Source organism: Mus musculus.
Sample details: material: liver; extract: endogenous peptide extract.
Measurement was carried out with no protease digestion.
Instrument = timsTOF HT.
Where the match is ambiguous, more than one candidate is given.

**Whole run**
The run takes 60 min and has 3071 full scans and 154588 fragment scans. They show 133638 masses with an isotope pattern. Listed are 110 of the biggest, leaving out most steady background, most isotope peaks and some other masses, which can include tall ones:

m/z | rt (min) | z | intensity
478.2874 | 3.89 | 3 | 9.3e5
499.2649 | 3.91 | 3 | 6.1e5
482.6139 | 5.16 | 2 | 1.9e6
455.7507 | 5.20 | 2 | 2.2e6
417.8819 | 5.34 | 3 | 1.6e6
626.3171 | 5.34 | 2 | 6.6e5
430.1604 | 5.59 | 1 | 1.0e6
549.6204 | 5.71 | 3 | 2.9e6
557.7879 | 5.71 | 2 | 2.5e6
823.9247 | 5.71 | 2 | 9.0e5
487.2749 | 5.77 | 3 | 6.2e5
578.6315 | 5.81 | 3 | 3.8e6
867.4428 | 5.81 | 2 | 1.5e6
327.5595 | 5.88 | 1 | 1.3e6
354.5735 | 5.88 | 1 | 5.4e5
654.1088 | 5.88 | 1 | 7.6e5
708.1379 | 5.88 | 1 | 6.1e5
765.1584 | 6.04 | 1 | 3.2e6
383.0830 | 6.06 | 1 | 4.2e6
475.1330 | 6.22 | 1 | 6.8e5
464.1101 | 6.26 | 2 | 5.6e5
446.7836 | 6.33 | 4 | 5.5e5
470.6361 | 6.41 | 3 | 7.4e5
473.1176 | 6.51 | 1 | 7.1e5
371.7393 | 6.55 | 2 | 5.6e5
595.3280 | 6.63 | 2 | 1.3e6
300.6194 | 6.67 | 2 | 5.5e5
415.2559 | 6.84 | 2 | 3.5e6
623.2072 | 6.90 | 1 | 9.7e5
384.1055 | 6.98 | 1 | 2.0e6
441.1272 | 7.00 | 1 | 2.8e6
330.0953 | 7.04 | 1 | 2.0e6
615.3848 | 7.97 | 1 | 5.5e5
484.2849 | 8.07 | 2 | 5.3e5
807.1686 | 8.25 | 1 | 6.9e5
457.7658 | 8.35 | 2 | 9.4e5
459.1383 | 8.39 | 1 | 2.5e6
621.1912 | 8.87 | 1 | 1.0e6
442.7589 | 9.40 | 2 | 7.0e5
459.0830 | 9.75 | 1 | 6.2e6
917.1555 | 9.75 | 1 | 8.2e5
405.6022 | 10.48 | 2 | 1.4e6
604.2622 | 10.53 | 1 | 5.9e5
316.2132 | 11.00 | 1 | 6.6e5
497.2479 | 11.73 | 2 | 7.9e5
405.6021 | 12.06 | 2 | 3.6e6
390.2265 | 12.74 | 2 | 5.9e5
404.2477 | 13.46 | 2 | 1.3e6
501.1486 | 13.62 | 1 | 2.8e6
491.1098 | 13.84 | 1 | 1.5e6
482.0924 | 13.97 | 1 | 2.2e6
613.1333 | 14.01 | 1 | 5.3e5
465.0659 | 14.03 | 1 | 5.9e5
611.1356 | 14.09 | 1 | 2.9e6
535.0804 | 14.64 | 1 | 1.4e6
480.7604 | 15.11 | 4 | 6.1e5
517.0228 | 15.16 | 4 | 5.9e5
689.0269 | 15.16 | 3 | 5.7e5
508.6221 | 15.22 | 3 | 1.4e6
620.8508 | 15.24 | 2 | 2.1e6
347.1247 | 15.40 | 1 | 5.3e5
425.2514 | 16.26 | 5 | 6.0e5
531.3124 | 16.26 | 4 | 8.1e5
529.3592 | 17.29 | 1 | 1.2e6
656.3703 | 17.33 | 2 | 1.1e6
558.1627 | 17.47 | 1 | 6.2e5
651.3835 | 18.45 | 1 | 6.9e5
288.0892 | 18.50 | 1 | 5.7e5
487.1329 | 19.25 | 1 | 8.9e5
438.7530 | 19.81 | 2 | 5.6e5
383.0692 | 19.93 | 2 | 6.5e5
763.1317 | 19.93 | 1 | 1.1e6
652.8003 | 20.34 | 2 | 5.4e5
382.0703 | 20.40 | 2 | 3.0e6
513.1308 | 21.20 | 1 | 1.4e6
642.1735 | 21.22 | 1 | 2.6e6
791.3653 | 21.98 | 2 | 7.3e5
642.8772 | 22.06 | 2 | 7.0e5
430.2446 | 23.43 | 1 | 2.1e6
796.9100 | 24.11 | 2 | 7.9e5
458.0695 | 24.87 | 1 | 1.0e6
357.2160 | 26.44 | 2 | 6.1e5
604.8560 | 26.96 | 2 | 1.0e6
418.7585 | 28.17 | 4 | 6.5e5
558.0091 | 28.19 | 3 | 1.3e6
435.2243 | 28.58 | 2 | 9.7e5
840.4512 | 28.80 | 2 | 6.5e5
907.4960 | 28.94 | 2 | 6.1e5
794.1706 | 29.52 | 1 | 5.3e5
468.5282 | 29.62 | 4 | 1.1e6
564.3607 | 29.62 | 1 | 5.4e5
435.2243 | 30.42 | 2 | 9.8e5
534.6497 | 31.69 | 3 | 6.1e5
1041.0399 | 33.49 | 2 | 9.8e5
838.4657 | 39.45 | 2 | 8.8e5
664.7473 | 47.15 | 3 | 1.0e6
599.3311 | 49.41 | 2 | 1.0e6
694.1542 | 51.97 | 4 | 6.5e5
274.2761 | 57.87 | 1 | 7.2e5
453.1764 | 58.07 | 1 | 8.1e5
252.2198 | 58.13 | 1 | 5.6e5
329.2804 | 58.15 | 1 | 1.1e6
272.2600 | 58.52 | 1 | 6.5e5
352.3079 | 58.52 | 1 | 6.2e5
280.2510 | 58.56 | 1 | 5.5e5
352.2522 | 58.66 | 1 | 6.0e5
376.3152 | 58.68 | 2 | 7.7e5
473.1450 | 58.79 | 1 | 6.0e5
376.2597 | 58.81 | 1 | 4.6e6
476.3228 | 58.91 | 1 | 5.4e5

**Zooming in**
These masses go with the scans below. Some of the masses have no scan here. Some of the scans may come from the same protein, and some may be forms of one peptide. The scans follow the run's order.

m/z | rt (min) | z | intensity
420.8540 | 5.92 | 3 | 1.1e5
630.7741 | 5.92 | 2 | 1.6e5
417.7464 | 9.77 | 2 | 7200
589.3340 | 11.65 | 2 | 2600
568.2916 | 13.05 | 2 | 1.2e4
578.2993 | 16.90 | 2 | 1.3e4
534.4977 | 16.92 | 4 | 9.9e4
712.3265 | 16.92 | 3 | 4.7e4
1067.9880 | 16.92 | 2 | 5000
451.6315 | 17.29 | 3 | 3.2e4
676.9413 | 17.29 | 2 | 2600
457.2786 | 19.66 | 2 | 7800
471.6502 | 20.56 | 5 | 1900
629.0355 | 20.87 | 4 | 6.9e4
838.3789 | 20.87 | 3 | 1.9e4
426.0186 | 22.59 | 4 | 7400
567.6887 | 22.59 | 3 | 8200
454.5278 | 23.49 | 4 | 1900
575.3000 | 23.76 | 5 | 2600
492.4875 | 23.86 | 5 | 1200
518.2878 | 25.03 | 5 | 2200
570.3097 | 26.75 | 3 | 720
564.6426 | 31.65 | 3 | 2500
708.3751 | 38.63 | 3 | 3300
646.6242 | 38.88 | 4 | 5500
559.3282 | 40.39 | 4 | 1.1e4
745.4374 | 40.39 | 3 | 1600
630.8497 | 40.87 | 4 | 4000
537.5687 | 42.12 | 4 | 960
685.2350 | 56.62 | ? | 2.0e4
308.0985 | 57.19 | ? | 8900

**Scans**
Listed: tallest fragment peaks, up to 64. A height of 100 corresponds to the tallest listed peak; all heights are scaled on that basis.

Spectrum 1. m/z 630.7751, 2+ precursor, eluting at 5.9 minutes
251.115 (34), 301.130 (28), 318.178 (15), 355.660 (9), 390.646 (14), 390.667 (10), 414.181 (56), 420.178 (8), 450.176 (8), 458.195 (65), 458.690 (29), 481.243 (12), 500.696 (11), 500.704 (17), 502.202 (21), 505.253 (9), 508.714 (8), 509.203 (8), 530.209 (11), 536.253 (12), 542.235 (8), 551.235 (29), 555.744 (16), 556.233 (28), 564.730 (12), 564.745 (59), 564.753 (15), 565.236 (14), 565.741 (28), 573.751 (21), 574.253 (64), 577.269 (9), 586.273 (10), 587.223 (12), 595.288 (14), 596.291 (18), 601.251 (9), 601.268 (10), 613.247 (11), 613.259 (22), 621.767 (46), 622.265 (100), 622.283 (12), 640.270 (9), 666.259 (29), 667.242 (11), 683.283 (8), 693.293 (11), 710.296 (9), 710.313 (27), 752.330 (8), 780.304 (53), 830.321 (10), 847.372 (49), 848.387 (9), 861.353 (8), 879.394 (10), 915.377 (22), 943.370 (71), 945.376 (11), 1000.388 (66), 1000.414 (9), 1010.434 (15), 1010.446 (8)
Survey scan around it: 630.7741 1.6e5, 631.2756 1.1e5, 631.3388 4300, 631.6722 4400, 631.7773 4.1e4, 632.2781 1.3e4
Candidates, best first:
1) (+42.01)-AHYHDNYGKN, 0.99
Matched peaks:
318.178	y3
481.243	y4
595.288	y5
710.313	y6
355.660	y6²⁺
847.372	y7
1010.434	y8
574.253	y9²⁺
251.115	b2
414.181	b3
551.235	b4
666.259	b5
780.304	b6
943.370	b7
1000.388	b8
500.696	b8²⁺
564.745	b9²⁺
693.293	y6-NH3
565.236	y9-H2O²⁺
565.741	y9-NH3²⁺
555.744	b9-H2O²⁺
556.233	b9-NH3²⁺
915.377	a7
621.767	prec-H2O²⁺
622.265	prec-NH3²⁺
301.130	HY internal

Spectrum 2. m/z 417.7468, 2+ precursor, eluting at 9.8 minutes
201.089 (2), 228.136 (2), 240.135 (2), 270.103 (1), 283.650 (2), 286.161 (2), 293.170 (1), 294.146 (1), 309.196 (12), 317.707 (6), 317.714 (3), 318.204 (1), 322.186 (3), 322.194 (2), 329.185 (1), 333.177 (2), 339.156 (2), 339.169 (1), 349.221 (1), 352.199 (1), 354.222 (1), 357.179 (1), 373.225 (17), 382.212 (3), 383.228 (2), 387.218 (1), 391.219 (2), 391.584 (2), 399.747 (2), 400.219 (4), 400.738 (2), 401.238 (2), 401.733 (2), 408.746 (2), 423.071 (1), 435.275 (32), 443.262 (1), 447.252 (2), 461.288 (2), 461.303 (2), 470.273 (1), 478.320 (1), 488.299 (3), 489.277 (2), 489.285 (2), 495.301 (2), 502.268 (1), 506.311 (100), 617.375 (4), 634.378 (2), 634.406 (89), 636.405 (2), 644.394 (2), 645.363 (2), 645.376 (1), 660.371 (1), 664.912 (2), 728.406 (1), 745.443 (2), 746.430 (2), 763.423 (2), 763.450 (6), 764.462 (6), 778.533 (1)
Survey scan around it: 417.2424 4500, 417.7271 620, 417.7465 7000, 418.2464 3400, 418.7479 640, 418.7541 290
Candidates, best first:
1) AEKALFR, 0.90
Matched peaks:
322.186	y2
435.275	y3
506.311	y4
634.406	y5
317.707	y5²⁺
763.450	y6
201.089	b2
329.185	b3
400.219	b4
660.371	b6
488.299	y4-H2O
489.285	y4-NH3
617.375	y5-NH3
309.196	y5-NH3²⁺
745.443	y6-H2O
746.430	y6-NH3
373.225	y6-H2O²⁺
382.212	b4-H2O
495.301	b5-H2O
408.746	prec-H2O²⁺

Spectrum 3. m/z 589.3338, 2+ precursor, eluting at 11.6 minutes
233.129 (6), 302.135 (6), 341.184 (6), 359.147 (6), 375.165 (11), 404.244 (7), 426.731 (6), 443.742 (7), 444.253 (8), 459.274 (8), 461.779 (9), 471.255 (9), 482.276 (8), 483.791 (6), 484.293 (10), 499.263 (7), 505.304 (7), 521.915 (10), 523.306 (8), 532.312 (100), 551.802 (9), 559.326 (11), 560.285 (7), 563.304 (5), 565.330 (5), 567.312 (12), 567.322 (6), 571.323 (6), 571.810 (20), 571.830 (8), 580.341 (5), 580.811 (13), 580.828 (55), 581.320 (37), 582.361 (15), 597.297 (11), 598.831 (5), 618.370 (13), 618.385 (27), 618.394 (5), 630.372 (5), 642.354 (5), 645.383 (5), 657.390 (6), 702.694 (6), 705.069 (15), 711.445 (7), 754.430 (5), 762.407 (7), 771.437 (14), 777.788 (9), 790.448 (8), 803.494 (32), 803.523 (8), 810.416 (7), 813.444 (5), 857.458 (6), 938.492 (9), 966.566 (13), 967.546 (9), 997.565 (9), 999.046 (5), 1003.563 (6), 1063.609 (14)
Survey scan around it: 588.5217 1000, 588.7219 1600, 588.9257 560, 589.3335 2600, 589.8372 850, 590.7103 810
Candidates, best first:
1) NPYGKITGTVK, 0.99
Matched peaks:
404.244	y4
505.304	y5
618.385	y6
803.494	y8
966.566	y9
483.791	y9²⁺
1063.609	y10
532.312	y10²⁺
375.165	b3
560.285	b5
523.306	y10-H2O²⁺
580.811	prec-NH3²⁺
559.326	PYGKI internal

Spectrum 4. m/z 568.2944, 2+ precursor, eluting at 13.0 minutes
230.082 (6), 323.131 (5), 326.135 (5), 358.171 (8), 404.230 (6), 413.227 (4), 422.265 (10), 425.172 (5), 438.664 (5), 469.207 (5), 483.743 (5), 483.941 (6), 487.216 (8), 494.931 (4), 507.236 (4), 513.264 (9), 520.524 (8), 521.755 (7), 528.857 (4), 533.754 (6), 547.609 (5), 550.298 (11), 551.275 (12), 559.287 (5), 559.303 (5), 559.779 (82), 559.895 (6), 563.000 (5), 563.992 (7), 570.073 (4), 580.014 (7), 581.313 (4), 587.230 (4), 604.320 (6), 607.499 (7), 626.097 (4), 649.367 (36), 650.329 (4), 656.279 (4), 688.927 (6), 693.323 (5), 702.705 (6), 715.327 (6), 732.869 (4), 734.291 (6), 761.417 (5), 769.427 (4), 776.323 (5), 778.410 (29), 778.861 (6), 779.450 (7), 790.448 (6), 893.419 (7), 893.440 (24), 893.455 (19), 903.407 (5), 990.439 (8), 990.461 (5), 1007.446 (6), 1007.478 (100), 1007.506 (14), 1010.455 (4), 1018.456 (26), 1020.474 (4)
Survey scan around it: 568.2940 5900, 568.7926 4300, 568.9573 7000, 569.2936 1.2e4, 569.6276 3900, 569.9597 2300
Candidates, best first:
1) KNDEVEFVR, 0.99
Matched peaks:
550.298	y4
649.367	y5
778.410	y6
893.440	y7
1007.478	y8
358.171	b3
487.216	b4
715.327	b6
404.230	y3-NH3
990.461	y8-NH3
469.207	b4-H2O
559.287	prec-H2O²⁺
559.779	prec-NH3²⁺

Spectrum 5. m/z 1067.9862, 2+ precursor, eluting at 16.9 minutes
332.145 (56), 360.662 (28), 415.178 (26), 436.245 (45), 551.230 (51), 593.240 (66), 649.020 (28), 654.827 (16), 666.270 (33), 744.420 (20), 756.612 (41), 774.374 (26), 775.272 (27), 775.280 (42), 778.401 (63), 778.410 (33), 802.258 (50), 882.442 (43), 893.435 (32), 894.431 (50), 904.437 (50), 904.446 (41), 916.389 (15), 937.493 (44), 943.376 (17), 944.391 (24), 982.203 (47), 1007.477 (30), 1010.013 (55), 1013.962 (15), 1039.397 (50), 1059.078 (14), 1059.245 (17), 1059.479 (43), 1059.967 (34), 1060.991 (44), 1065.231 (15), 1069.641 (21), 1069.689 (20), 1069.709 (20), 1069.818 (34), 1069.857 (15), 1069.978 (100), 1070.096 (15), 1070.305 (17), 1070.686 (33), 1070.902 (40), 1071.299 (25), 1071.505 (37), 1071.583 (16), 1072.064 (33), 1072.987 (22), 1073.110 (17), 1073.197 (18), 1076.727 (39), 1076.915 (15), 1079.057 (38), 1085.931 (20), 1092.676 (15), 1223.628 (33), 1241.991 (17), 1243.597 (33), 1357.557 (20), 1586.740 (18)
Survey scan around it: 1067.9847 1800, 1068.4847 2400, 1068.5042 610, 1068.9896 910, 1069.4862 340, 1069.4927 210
Compared with scan 1, the neutral mass is about 874.42 Da heavier. The peaks in common include that scan's b4, b5 and b7.
Candidates, best first:
1) (+42.01)-AHYHDNYGKNDEVEFVR, 0.90
Matched peaks:
778.410	y6
893.435	y7
1007.477	y8
551.230	b4
666.270	b5
943.376	b7
1357.557	b11
1059.479	prec-NH3²⁺

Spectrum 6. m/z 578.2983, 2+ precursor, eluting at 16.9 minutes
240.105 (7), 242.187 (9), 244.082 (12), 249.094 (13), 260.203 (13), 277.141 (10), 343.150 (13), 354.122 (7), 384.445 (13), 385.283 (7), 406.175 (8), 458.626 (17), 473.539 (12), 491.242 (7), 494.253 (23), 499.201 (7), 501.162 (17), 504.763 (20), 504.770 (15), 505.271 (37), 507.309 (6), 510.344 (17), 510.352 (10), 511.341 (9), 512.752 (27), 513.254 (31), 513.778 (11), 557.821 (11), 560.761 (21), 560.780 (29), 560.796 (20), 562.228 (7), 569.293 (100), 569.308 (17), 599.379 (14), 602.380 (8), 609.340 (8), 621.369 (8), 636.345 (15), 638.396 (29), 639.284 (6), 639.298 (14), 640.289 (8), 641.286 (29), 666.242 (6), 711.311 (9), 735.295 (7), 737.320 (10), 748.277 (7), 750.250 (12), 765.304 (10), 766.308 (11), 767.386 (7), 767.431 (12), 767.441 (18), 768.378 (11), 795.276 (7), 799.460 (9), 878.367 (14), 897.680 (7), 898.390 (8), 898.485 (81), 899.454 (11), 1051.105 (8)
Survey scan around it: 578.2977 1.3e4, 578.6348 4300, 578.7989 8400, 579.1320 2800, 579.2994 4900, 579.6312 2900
Candidates, best first:
1) EQMEQHLKL, 0.99
Matched peaks:
260.203	y2
510.344	y4
638.396	y5
767.441	y6
898.485	y7
513.778	y8²⁺
512.752	b8²⁺
242.187	y2-H2O
621.369	y5-NH3
504.770	y8-H2O²⁺
505.271	y8-NH3²⁺
501.162	b4-NH3
765.304	b6-H2O
569.293	prec-H2O²⁺
507.309	QHLK internal
513.254	b8²⁺ isotope

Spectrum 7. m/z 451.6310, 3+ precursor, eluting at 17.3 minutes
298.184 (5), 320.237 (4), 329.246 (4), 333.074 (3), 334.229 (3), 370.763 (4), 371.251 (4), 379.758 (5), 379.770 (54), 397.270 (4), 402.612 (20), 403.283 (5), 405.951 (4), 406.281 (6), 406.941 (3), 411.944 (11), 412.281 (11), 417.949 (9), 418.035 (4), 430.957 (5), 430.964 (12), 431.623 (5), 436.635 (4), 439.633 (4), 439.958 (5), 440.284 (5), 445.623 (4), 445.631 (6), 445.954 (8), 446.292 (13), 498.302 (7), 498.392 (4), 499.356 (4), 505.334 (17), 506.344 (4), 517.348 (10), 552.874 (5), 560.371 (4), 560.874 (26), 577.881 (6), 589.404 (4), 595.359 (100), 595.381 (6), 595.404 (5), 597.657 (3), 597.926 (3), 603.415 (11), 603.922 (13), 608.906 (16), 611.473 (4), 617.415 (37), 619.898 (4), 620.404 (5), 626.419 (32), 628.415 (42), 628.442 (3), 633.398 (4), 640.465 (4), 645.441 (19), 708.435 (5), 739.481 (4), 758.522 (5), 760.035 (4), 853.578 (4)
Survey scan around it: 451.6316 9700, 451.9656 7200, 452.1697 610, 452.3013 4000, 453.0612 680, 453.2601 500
Candidates, best first:
1) PLRLDIKRKLT, 0.99
Matched peaks:
517.348	y4
645.441	y5
758.522	y6
379.770	y6²⁺
628.415	y10²⁺
595.359	b5
298.184	b5²⁺
708.435	b6
560.874	b9²⁺
617.415	b10²⁺
370.763	y6-H2O²⁺
371.251	y6-NH3²⁺
619.898	y10-NH3²⁺
608.906	b10-NH3²⁺
445.623	prec-H2O³⁺
445.954	prec-NH3³⁺
498.302	LRLD internal
620.404	y10-NH3²⁺ isotope

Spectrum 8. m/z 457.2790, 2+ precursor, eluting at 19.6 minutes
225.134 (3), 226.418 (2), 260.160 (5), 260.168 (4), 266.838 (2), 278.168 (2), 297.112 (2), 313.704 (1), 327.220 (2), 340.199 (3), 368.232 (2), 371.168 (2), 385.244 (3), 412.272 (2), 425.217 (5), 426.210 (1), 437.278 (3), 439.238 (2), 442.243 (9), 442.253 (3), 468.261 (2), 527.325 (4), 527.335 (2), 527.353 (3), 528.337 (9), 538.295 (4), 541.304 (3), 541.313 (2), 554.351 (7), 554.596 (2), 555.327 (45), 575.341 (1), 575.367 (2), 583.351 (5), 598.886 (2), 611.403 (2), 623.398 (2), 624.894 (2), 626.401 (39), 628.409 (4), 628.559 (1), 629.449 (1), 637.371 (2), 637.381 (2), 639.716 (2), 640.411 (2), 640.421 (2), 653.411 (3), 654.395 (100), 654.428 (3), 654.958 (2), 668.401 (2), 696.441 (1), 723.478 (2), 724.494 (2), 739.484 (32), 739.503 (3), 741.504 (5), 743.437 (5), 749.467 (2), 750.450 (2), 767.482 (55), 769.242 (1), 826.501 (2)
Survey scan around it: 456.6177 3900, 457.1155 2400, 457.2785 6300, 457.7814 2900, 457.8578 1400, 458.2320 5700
Candidates, best first:
1) AVRDIVLQ, 0.99
Matched peaks:
260.160	y2
743.437	y6
442.243	b4
555.327	b5
278.168	b5²⁺
654.395	b6
767.482	b7
425.217	b4-NH3
538.295	b5-NH3
637.371	b6-NH3
749.467	b7-H2O
750.450	b7-NH3
527.335	a5
626.401	a6
739.484	a7

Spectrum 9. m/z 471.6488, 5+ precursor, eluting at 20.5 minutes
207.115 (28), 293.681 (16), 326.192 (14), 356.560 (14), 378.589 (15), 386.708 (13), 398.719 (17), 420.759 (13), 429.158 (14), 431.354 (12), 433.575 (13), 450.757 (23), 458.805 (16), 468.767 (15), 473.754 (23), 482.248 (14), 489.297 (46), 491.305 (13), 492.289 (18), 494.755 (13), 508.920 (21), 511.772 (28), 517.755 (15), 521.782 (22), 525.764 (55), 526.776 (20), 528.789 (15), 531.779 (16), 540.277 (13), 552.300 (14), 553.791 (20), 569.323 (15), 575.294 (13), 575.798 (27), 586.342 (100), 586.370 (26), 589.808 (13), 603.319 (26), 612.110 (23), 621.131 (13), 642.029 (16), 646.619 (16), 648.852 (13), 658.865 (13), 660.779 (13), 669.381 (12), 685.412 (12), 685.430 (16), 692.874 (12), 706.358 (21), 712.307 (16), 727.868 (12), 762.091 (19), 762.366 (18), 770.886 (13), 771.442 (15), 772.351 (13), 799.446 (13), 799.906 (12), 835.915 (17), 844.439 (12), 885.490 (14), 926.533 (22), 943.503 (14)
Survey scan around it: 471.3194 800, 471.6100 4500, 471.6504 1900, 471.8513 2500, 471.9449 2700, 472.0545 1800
Candidates, best first:
1) SFNHVTRAHVYVEEVPWKR, 0.99
Matched peaks:
489.297	y3
586.342	y4
293.681	y4²⁺
685.412	y5
943.503	y7
521.782	y8²⁺
603.319	y9²⁺
885.490	y14²⁺
525.764	b9²⁺
575.294	b10²⁺
706.358	b12²⁺
770.886	b13²⁺
569.323	y4-NH3
398.719	y6-H2O²⁺
762.366	b13-NH3²⁺
207.115	a2

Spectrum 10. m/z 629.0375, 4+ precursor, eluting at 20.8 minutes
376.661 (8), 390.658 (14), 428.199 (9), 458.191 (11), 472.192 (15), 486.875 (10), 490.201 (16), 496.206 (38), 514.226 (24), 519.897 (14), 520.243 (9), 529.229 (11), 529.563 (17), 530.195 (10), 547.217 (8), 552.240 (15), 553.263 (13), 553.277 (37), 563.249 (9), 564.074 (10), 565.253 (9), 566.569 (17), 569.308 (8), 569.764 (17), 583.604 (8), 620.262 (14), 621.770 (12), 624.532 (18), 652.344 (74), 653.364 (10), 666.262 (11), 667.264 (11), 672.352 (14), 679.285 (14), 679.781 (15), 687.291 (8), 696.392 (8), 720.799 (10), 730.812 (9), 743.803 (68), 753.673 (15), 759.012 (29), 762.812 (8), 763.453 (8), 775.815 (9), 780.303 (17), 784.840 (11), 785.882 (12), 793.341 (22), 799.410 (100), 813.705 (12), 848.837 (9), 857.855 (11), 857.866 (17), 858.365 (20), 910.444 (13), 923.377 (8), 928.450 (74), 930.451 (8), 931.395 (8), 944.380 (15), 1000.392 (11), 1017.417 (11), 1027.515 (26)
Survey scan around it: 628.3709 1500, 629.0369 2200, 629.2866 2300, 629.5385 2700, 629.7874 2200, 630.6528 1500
Compared with scan 1, this peptide measures about 1252.59 Da heavier. Shared peaks include scan 1's b5, b6 and b8.
Candidates, best first:
1) (+42.01)-AHYHDNYGKNDEVEFVRTGYG, 0.99
Matched peaks:
553.277	y5
652.344	y6
799.410	y7
928.450	y8
1027.515	y9
785.882	y14²⁺
666.262	b5
780.303	b6
390.658	b6²⁺
472.192	b7²⁺
1000.392	b8
621.770	b10²⁺
679.285	b11²⁺
743.803	b12²⁺
496.206	b12³⁺
793.341	b13²⁺
529.229	b13³⁺
857.855	b14²⁺
931.395	b15²⁺
759.012	b19³⁺
910.444	y8-H2O
624.532	prec-H2O⁴⁺
458.191	NDEV internal
529.563	b13³⁺ isotope
679.781	b11²⁺ isotope

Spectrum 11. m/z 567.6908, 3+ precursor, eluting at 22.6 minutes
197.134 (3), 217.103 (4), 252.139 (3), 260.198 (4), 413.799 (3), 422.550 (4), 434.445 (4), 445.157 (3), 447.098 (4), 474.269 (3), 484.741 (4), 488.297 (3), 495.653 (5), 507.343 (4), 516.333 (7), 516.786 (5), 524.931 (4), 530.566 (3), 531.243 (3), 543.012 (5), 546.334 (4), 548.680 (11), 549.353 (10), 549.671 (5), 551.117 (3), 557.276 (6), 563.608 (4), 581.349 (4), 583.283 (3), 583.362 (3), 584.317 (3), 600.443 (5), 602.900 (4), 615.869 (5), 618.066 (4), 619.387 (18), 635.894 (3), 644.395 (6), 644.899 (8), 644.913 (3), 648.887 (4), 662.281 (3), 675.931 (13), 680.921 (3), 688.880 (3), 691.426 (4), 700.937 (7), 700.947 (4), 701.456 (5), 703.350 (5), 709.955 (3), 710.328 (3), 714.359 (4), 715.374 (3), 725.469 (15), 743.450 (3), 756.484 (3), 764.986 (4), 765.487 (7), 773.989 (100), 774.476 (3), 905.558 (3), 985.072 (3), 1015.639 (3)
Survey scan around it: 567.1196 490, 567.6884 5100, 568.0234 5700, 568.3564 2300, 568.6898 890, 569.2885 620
Candidates, best first:
1) GPPVIHSGIKDLKVLK, 0.90
Matched peaks:
260.198	y2
600.443	y5
507.343	y9²⁺
619.387	y11²⁺
675.931	y12²⁺
725.469	y13²⁺
773.989	y14²⁺
516.333	y14³⁺
548.680	y15³⁺
252.139	b3
764.986	y14-H2O²⁺
765.487	y14-NH3²⁺

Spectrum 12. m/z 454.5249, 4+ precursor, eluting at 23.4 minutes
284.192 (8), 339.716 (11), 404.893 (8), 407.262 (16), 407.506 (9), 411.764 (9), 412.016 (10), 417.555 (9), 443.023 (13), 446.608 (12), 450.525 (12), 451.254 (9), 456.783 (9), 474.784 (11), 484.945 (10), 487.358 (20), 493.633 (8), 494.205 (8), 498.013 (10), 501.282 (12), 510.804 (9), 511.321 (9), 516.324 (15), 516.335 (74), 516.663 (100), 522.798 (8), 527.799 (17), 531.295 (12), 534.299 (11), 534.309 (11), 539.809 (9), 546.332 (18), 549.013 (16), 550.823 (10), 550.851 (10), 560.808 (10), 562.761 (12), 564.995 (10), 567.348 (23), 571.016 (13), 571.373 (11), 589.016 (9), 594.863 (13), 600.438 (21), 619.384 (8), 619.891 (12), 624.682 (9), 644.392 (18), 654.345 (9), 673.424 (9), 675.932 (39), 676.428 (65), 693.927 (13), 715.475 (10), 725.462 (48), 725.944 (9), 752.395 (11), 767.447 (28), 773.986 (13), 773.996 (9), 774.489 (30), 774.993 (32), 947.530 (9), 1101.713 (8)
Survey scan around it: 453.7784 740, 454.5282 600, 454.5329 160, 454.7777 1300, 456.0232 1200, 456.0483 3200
Against scan 11, the neutral mass is about 114.02 Da heavier. The peaks in common include scan 11's y5, y11²⁺, y12²⁺, y13²⁺, y14²⁺ and y14³⁺.
Candidates, best first:
1) NGPPVIHSGIKDLKVLK, 0.99
Matched peaks:
487.358	y4
600.438	y5
715.475	y6
550.851	y10²⁺
619.384	y11²⁺
675.932	y12²⁺
725.462	y13²⁺
773.986	y14²⁺
516.324	y14³⁺
550.823	b11²⁺
619.891	y11²⁺ isotope

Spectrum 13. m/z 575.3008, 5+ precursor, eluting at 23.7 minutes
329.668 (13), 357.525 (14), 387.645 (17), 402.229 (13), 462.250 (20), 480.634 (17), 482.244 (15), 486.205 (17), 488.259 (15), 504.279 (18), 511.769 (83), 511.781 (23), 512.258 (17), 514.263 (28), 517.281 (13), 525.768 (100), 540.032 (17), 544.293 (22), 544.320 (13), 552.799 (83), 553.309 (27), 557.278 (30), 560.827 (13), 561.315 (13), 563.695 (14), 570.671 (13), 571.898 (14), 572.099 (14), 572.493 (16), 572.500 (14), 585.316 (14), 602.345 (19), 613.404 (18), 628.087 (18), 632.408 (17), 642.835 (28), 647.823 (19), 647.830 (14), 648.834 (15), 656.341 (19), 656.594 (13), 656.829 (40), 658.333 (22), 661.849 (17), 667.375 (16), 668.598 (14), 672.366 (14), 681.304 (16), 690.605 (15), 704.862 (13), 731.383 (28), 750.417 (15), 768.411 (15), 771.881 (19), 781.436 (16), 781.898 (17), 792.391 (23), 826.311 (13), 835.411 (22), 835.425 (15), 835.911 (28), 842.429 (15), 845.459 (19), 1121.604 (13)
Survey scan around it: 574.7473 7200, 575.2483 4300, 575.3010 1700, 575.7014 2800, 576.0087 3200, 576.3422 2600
Candidates, best first:
1) SFNHVTRAHVYVEEVPWKRFEKN, 0.90
Matched peaks:
504.279	y7²⁺
552.799	y8²⁺
602.345	y9²⁺
731.383	y11²⁺
486.205	b4
842.429	b7
525.768	b9²⁺
656.829	b11²⁺
514.263	b13³⁺
835.411	b14²⁺
557.278	b14³⁺
402.229	y6-H2O²⁺
544.293	y8-NH3²⁺
647.823	b11-H2O²⁺
571.898	prec-NH3⁵⁺
561.315	KRFE internal
572.099	prec-NH3⁵⁺ isotope
835.911	b14²⁺ isotope

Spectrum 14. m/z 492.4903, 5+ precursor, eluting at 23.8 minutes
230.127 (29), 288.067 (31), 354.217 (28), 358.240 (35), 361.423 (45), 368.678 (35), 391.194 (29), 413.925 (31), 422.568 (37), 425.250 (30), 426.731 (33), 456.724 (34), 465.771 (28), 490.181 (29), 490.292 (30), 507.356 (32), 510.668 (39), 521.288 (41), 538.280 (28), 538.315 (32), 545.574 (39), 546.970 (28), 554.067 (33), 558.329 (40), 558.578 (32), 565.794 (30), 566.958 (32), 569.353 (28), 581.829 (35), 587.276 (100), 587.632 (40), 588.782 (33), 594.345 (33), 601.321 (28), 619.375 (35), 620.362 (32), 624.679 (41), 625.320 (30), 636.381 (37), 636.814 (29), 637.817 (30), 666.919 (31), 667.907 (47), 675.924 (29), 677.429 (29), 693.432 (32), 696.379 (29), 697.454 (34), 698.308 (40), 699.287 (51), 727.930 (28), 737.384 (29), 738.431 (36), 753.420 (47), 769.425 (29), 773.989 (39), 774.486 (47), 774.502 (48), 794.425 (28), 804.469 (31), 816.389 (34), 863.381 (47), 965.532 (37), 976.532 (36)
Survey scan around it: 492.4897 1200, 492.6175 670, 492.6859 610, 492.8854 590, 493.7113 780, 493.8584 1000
Compared with scan 12, this peptide measures about 643.34 Da heavier. Shared peaks include that scan's y11²⁺, y12²⁺ and y14²⁺.
Candidates, best first:
1) VEQMRNGPPVIHSGIKDLKVLK, 0.60
Matched peaks:
358.240	y6²⁺
619.375	y11²⁺
675.924	y12²⁺
773.989	y14²⁺
456.724	b8²⁺
697.454	y6-H2O
666.919	y12-H2O²⁺
774.486	y14²⁺ isotope

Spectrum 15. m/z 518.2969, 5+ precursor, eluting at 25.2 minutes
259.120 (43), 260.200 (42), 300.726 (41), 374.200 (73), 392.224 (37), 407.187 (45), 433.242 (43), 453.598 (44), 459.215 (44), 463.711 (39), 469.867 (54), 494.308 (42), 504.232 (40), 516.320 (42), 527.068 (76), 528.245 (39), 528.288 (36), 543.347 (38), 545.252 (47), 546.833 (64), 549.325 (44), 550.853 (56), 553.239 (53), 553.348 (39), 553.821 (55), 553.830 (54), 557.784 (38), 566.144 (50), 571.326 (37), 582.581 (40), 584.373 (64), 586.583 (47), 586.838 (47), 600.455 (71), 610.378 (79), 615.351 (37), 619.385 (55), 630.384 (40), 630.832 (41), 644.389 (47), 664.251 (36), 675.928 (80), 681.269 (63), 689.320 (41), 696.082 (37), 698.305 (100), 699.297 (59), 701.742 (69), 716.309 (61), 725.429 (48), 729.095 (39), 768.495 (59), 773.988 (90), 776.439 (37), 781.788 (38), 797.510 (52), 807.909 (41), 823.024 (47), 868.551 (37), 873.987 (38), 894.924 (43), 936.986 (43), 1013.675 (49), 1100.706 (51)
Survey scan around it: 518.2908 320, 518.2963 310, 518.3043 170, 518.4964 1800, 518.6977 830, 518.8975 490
Compared with scan 12, the neutral mass is about 772.38 Da heavier. Shared peaks include scan 12's y10²⁺, y11²⁺, y12²⁺, y14²⁺ and y14³⁺.
Candidates, best first:
1) EVEQMRNGPPVIHSGIKDLKVLK, 0.90
Matched peaks:
260.200	y2
600.455	y5
300.726	y5²⁺
1013.675	y9
1100.706	y10
550.853	y10²⁺
619.385	y11²⁺
675.928	y12²⁺
773.988	y14²⁺
516.320	y14³⁺
936.986	b17²⁺
610.378	y11-H2O²⁺
463.711	b8-H2O²⁺
459.215	MRNG internal
545.252	EQMR internal

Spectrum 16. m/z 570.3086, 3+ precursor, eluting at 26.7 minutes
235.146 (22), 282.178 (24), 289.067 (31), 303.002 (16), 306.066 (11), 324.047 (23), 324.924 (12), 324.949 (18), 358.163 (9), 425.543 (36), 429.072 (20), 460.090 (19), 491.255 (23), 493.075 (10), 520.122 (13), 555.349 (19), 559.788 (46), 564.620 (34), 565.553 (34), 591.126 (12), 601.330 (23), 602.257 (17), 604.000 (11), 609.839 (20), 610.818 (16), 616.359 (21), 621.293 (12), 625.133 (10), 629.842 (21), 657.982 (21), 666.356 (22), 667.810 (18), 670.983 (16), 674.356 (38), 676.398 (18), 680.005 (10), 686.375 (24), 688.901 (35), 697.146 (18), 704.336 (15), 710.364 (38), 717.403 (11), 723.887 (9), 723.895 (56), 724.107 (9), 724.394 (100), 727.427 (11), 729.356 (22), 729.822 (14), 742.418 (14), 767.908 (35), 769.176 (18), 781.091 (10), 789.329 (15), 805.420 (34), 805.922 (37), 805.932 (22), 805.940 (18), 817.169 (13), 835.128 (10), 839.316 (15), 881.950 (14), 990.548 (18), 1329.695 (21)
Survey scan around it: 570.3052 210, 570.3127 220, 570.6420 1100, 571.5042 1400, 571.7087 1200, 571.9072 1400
Candidates, best first:
1) VYVEEVPWKRFEK, 0.90
Matched peaks:
990.548	y7
609.839	y9²⁺
674.356	y10²⁺
723.887	y11²⁺
805.420	y12²⁺
491.255	b4
601.330	y9-NH3²⁺
1329.695	y10-H2O
235.146	a2
805.922	y12²⁺ isotope

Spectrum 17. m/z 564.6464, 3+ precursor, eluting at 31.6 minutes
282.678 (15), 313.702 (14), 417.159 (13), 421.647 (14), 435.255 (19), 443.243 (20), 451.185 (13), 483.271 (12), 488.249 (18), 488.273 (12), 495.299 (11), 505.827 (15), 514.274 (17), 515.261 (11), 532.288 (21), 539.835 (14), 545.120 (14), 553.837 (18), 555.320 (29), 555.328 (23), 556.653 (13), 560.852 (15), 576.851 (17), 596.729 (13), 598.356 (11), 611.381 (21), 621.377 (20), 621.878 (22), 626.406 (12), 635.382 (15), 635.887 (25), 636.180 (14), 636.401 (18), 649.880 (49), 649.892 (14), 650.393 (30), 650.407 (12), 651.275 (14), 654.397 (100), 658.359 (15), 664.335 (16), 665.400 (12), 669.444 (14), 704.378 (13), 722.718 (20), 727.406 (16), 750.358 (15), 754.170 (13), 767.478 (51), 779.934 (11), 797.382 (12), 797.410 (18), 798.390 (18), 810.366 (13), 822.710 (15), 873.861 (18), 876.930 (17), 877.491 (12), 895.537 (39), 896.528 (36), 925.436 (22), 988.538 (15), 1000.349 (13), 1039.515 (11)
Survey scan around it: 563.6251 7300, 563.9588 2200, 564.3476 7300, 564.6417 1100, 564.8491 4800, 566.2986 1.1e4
Compared with scan 8, this peptide measures about 778.37 Da heavier. The peaks in common include scan 8's b5, b6 and b7.
Candidates, best first:
1) AVRDIVLQKFAGPYD, 0.99
Matched peaks:
451.185	y4
797.382	y7
925.436	y8
555.328	b5
654.397	b6
767.478	b7
895.537	b8
621.377	b11²⁺
649.880	b12²⁺
779.934	b14²⁺
651.275	y6-H2O
576.851	b10-H2O²⁺
621.878	b11²⁺ isotope

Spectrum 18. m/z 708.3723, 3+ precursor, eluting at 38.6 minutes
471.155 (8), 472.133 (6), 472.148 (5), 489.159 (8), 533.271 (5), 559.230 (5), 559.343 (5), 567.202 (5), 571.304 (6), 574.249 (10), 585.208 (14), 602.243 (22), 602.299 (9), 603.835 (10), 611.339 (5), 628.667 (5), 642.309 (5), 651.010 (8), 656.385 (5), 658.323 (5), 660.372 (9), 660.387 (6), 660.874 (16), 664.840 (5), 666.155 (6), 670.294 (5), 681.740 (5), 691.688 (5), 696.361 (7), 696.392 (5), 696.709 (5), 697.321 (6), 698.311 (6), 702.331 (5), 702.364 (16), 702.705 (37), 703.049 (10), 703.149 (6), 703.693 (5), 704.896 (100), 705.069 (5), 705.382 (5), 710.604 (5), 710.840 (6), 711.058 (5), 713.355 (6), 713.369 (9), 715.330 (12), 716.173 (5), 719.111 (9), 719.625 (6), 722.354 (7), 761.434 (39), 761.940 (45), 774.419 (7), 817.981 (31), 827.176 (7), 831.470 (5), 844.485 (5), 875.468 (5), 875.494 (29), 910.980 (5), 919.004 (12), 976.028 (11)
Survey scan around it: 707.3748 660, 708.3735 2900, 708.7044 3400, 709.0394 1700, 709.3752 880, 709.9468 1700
Candidates, best first:
1) GDNSDIIPTDTIKNTVHVLA, 0.90
Matched peaks:
704.896	y13²⁺
761.434	y14²⁺
817.981	y15²⁺
875.494	y16²⁺
919.004	y17²⁺
976.028	y18²⁺
489.159	b5
602.243	b6
715.330	b7
472.133	b5-NH3
697.321	b7-H2O
574.249	a6
702.364	prec-H2O³⁺
702.705	prec-NH3³⁺
761.940	y14²⁺ isotope

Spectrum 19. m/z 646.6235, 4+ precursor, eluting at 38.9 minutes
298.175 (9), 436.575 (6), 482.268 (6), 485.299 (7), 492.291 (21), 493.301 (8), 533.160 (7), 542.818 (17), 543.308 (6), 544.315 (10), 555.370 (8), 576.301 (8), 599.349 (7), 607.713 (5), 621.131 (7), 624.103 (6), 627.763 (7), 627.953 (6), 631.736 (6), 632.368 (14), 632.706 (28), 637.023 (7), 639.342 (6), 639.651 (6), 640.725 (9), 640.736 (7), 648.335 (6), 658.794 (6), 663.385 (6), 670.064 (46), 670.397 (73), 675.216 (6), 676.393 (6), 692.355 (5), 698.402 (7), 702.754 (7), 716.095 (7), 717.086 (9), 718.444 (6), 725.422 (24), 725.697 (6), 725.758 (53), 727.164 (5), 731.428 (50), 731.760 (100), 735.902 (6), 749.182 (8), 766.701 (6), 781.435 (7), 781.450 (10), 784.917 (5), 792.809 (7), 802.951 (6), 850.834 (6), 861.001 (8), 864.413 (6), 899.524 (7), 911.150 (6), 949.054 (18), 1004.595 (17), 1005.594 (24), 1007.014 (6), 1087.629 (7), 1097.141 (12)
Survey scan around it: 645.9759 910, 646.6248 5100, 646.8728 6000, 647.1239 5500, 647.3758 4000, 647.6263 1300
Candidates, best first:
1) QRLKMPTKTAEELRLVLPSPLY, 0.90
Matched peaks:
576.301	y5
492.291	b8²⁺
542.818	b9²⁺
599.349	b15³⁺
632.368	b16³⁺
1004.595	b17²⁺
670.064	b17³⁺
731.428	b19³⁺
1087.629	b19-H2O²⁺
298.175	LPS internal
632.706	b16³⁺ isotope
670.397	b17³⁺ isotope
731.760	b19³⁺ isotope

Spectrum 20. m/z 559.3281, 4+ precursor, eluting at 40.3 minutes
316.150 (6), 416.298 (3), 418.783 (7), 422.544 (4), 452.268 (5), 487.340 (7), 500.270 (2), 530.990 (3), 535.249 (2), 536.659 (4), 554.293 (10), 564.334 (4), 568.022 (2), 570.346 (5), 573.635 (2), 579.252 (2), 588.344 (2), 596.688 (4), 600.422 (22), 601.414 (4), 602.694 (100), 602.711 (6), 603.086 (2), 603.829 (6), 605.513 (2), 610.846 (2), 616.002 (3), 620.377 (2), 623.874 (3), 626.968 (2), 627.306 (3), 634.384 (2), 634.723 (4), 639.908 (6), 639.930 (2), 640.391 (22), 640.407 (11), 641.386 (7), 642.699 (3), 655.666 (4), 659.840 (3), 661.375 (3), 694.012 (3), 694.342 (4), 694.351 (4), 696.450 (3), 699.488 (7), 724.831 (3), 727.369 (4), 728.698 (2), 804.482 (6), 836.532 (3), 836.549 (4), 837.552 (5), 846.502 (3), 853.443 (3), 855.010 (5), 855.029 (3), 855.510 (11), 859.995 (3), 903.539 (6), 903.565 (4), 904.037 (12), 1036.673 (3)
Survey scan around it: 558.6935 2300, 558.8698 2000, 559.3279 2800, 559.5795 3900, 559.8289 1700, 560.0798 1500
Candidates, best first:
1) SDIIPTDTIKNTVHVLAKLR, 0.99
Matched peaks:
416.298	y3
487.340	y4
600.422	y5
699.488	y6
836.549	y7
418.783	y7²⁺
1036.673	y9
639.908	y11²⁺
696.450	y12²⁺
804.482	y14²⁺
536.659	y14³⁺
855.010	y15²⁺
570.346	y15³⁺
903.539	y16²⁺
602.694	y16³⁺
640.391	y17³⁺
316.150	b3
846.502	y15-NH3²⁺
904.037	y16²⁺ isotope

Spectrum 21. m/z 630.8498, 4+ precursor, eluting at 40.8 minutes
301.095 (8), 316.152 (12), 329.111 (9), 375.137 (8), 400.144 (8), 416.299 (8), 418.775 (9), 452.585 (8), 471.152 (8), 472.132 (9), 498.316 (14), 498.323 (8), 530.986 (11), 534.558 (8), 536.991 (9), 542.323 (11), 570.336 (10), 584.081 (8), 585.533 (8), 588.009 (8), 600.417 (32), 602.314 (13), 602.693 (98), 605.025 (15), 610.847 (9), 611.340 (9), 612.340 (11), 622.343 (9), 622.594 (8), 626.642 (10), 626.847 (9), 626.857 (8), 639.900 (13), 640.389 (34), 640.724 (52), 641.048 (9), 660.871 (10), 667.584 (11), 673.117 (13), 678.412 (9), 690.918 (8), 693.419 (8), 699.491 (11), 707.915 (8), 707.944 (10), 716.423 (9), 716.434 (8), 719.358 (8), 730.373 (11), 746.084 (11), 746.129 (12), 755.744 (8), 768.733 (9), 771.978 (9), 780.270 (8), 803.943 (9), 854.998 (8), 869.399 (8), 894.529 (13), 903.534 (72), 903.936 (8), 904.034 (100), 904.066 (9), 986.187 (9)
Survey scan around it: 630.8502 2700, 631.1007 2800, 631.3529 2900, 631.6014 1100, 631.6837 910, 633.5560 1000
Compared with scan 20, the neutral mass is about 286.09 Da heavier. The peaks in common include scan 20's y6, y7²⁺, y11²⁺, y15²⁺, y15³⁺, y16²⁺, y16³⁺ and y17³⁺.
Candidates, best first:
1) GDNSDIIPTDTIKNTVHVLAKLR, 0.90
Matched peaks:
416.299	y3
600.417	y5
699.491	y6
418.775	y7²⁺
639.900	y11²⁺
498.316	y13³⁺
854.998	y15²⁺
570.336	y15³⁺
903.534	y16²⁺
602.693	y16³⁺
640.389	y17³⁺
716.423	y19³⁺
894.529	y16-H2O²⁺
471.152	b5-H2O
472.132	b5-NH3
316.152	SDI internal
640.724	y17³⁺ isotope
904.034	y16²⁺ isotope

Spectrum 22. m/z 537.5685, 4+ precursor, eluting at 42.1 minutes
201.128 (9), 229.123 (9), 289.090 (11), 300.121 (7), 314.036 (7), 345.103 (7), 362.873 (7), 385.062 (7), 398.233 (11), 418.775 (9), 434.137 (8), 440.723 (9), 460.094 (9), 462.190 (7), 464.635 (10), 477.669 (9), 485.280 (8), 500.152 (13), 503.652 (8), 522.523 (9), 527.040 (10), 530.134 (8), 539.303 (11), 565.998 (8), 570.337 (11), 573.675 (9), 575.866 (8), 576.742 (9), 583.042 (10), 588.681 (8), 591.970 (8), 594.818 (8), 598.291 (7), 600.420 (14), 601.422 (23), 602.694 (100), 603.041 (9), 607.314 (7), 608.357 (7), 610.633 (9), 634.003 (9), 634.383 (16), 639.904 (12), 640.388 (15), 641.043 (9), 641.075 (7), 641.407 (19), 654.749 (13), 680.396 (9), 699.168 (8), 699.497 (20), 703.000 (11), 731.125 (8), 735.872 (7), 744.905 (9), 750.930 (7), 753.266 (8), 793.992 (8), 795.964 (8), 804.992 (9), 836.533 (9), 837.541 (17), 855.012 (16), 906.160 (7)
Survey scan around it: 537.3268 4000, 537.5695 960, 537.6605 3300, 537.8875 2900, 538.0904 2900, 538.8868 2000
Relative to scan 20, this peptide measures about 87.04 Da lighter. Shared peaks include that scan's y6, y7, y7²⁺, y11²⁺, y15²⁺, y15³⁺, y16³⁺ and y17³⁺.
Candidates, best first:
1) DIIPTDTIKNTVHVLAKLR, 0.99
Matched peaks:
600.420	y5
699.497	y6
836.533	y7
418.775	y7²⁺
575.866	y10²⁺
639.904	y11²⁺
464.635	y12³⁺
855.012	y15²⁺
570.337	y15³⁺
602.694	y16³⁺
640.388	y17³⁺
795.964	y14-NH3²⁺

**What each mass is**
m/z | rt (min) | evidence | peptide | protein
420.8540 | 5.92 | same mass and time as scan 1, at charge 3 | (+42.01)-AHYHDNYGKN | Uox
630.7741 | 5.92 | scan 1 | (+42.01)-AHYHDNYGKN | Uox
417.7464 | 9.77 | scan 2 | AEKALFR | -
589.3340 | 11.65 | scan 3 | NPYGKITGTVK | Uox
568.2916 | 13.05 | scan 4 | KNDEVEFVR | Uox
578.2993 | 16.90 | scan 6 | EQMEQHLKL | Acsf2
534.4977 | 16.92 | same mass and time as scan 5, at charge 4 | (+42.01)-AHYHDNYGKNDEVEFVR | Uox
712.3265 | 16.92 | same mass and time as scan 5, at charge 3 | (+42.01)-AHYHDNYGKNDEVEFVR | Uox
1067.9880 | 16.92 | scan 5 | (+42.01)-AHYHDNYGKNDEVEFVR | Uox
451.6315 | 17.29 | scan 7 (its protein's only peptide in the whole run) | PLRLDIKRKLT | Copb2 (rests on one peptide)
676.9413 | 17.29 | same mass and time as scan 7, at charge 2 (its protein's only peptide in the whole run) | PLRLDIKRKLT | Copb2 (rests on one peptide)
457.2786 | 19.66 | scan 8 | AVRDIVLQ | Uox
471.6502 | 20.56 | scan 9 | SFNHVTRAHVYVEEVPWKR | Uox
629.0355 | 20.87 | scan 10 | (+42.01)-AHYHDNYGKNDEVEFVRTGYG | Uox
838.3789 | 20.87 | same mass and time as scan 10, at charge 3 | (+42.01)-AHYHDNYGKNDEVEFVRTGYG | Uox
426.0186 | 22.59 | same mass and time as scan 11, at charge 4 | GPPVIHSGIKDLKVLK | Uox
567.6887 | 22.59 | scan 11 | GPPVIHSGIKDLKVLK | Uox
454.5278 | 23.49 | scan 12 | NGPPVIHSGIKDLKVLK | Uox
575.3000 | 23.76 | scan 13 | SFNHVTRAHVYVEEVPWKRFEKN | Uox
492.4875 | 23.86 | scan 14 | VEQMRNGPPVIHSGIKDLKVLK (uncertain) | Uox, if the peptide is right
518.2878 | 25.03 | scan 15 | EVEQMRNGPPVIHSGIKDLKVLK | Uox
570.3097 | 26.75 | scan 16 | VYVEEVPWKRFEK | Uox
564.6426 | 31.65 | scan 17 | AVRDIVLQKFAGPYD | Uox
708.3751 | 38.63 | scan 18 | GDNSDIIPTDTIKNTVHVLA | Uox
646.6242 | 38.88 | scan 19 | QRLKMPTKTAEELRLVLPSPLY | Acsf2
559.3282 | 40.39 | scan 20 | SDIIPTDTIKNTVHVLAKLR | Uox
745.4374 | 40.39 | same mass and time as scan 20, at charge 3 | SDIIPTDTIKNTVHVLAKLR | Uox
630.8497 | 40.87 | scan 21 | GDNSDIIPTDTIKNTVHVLAKLR | Uox
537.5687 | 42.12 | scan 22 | DIIPTDTIKNTVHVLAKLR | Uox
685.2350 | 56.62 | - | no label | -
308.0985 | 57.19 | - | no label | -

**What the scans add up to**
- Scans 1, 3, 4, 5, 8, 9, 10, 11, 12, 13, 15, 16, 17, 18, 20, 21 and 22: 17 peptides of Uricase (Uox, P25688). These scans cover residues 2-22, 60-82, 101-123, 142-164, 212-226 and 286-296 of its 303 residues. Scan 14 may belong here too.
- Scans 6 and 19: 2 peptides of Medium-chain acyl-CoA ligase ACSF2, mitochondrial (Acsf2, Q8VCW8). These scans cover residues 289-310 and 607-615 of its 615 residues.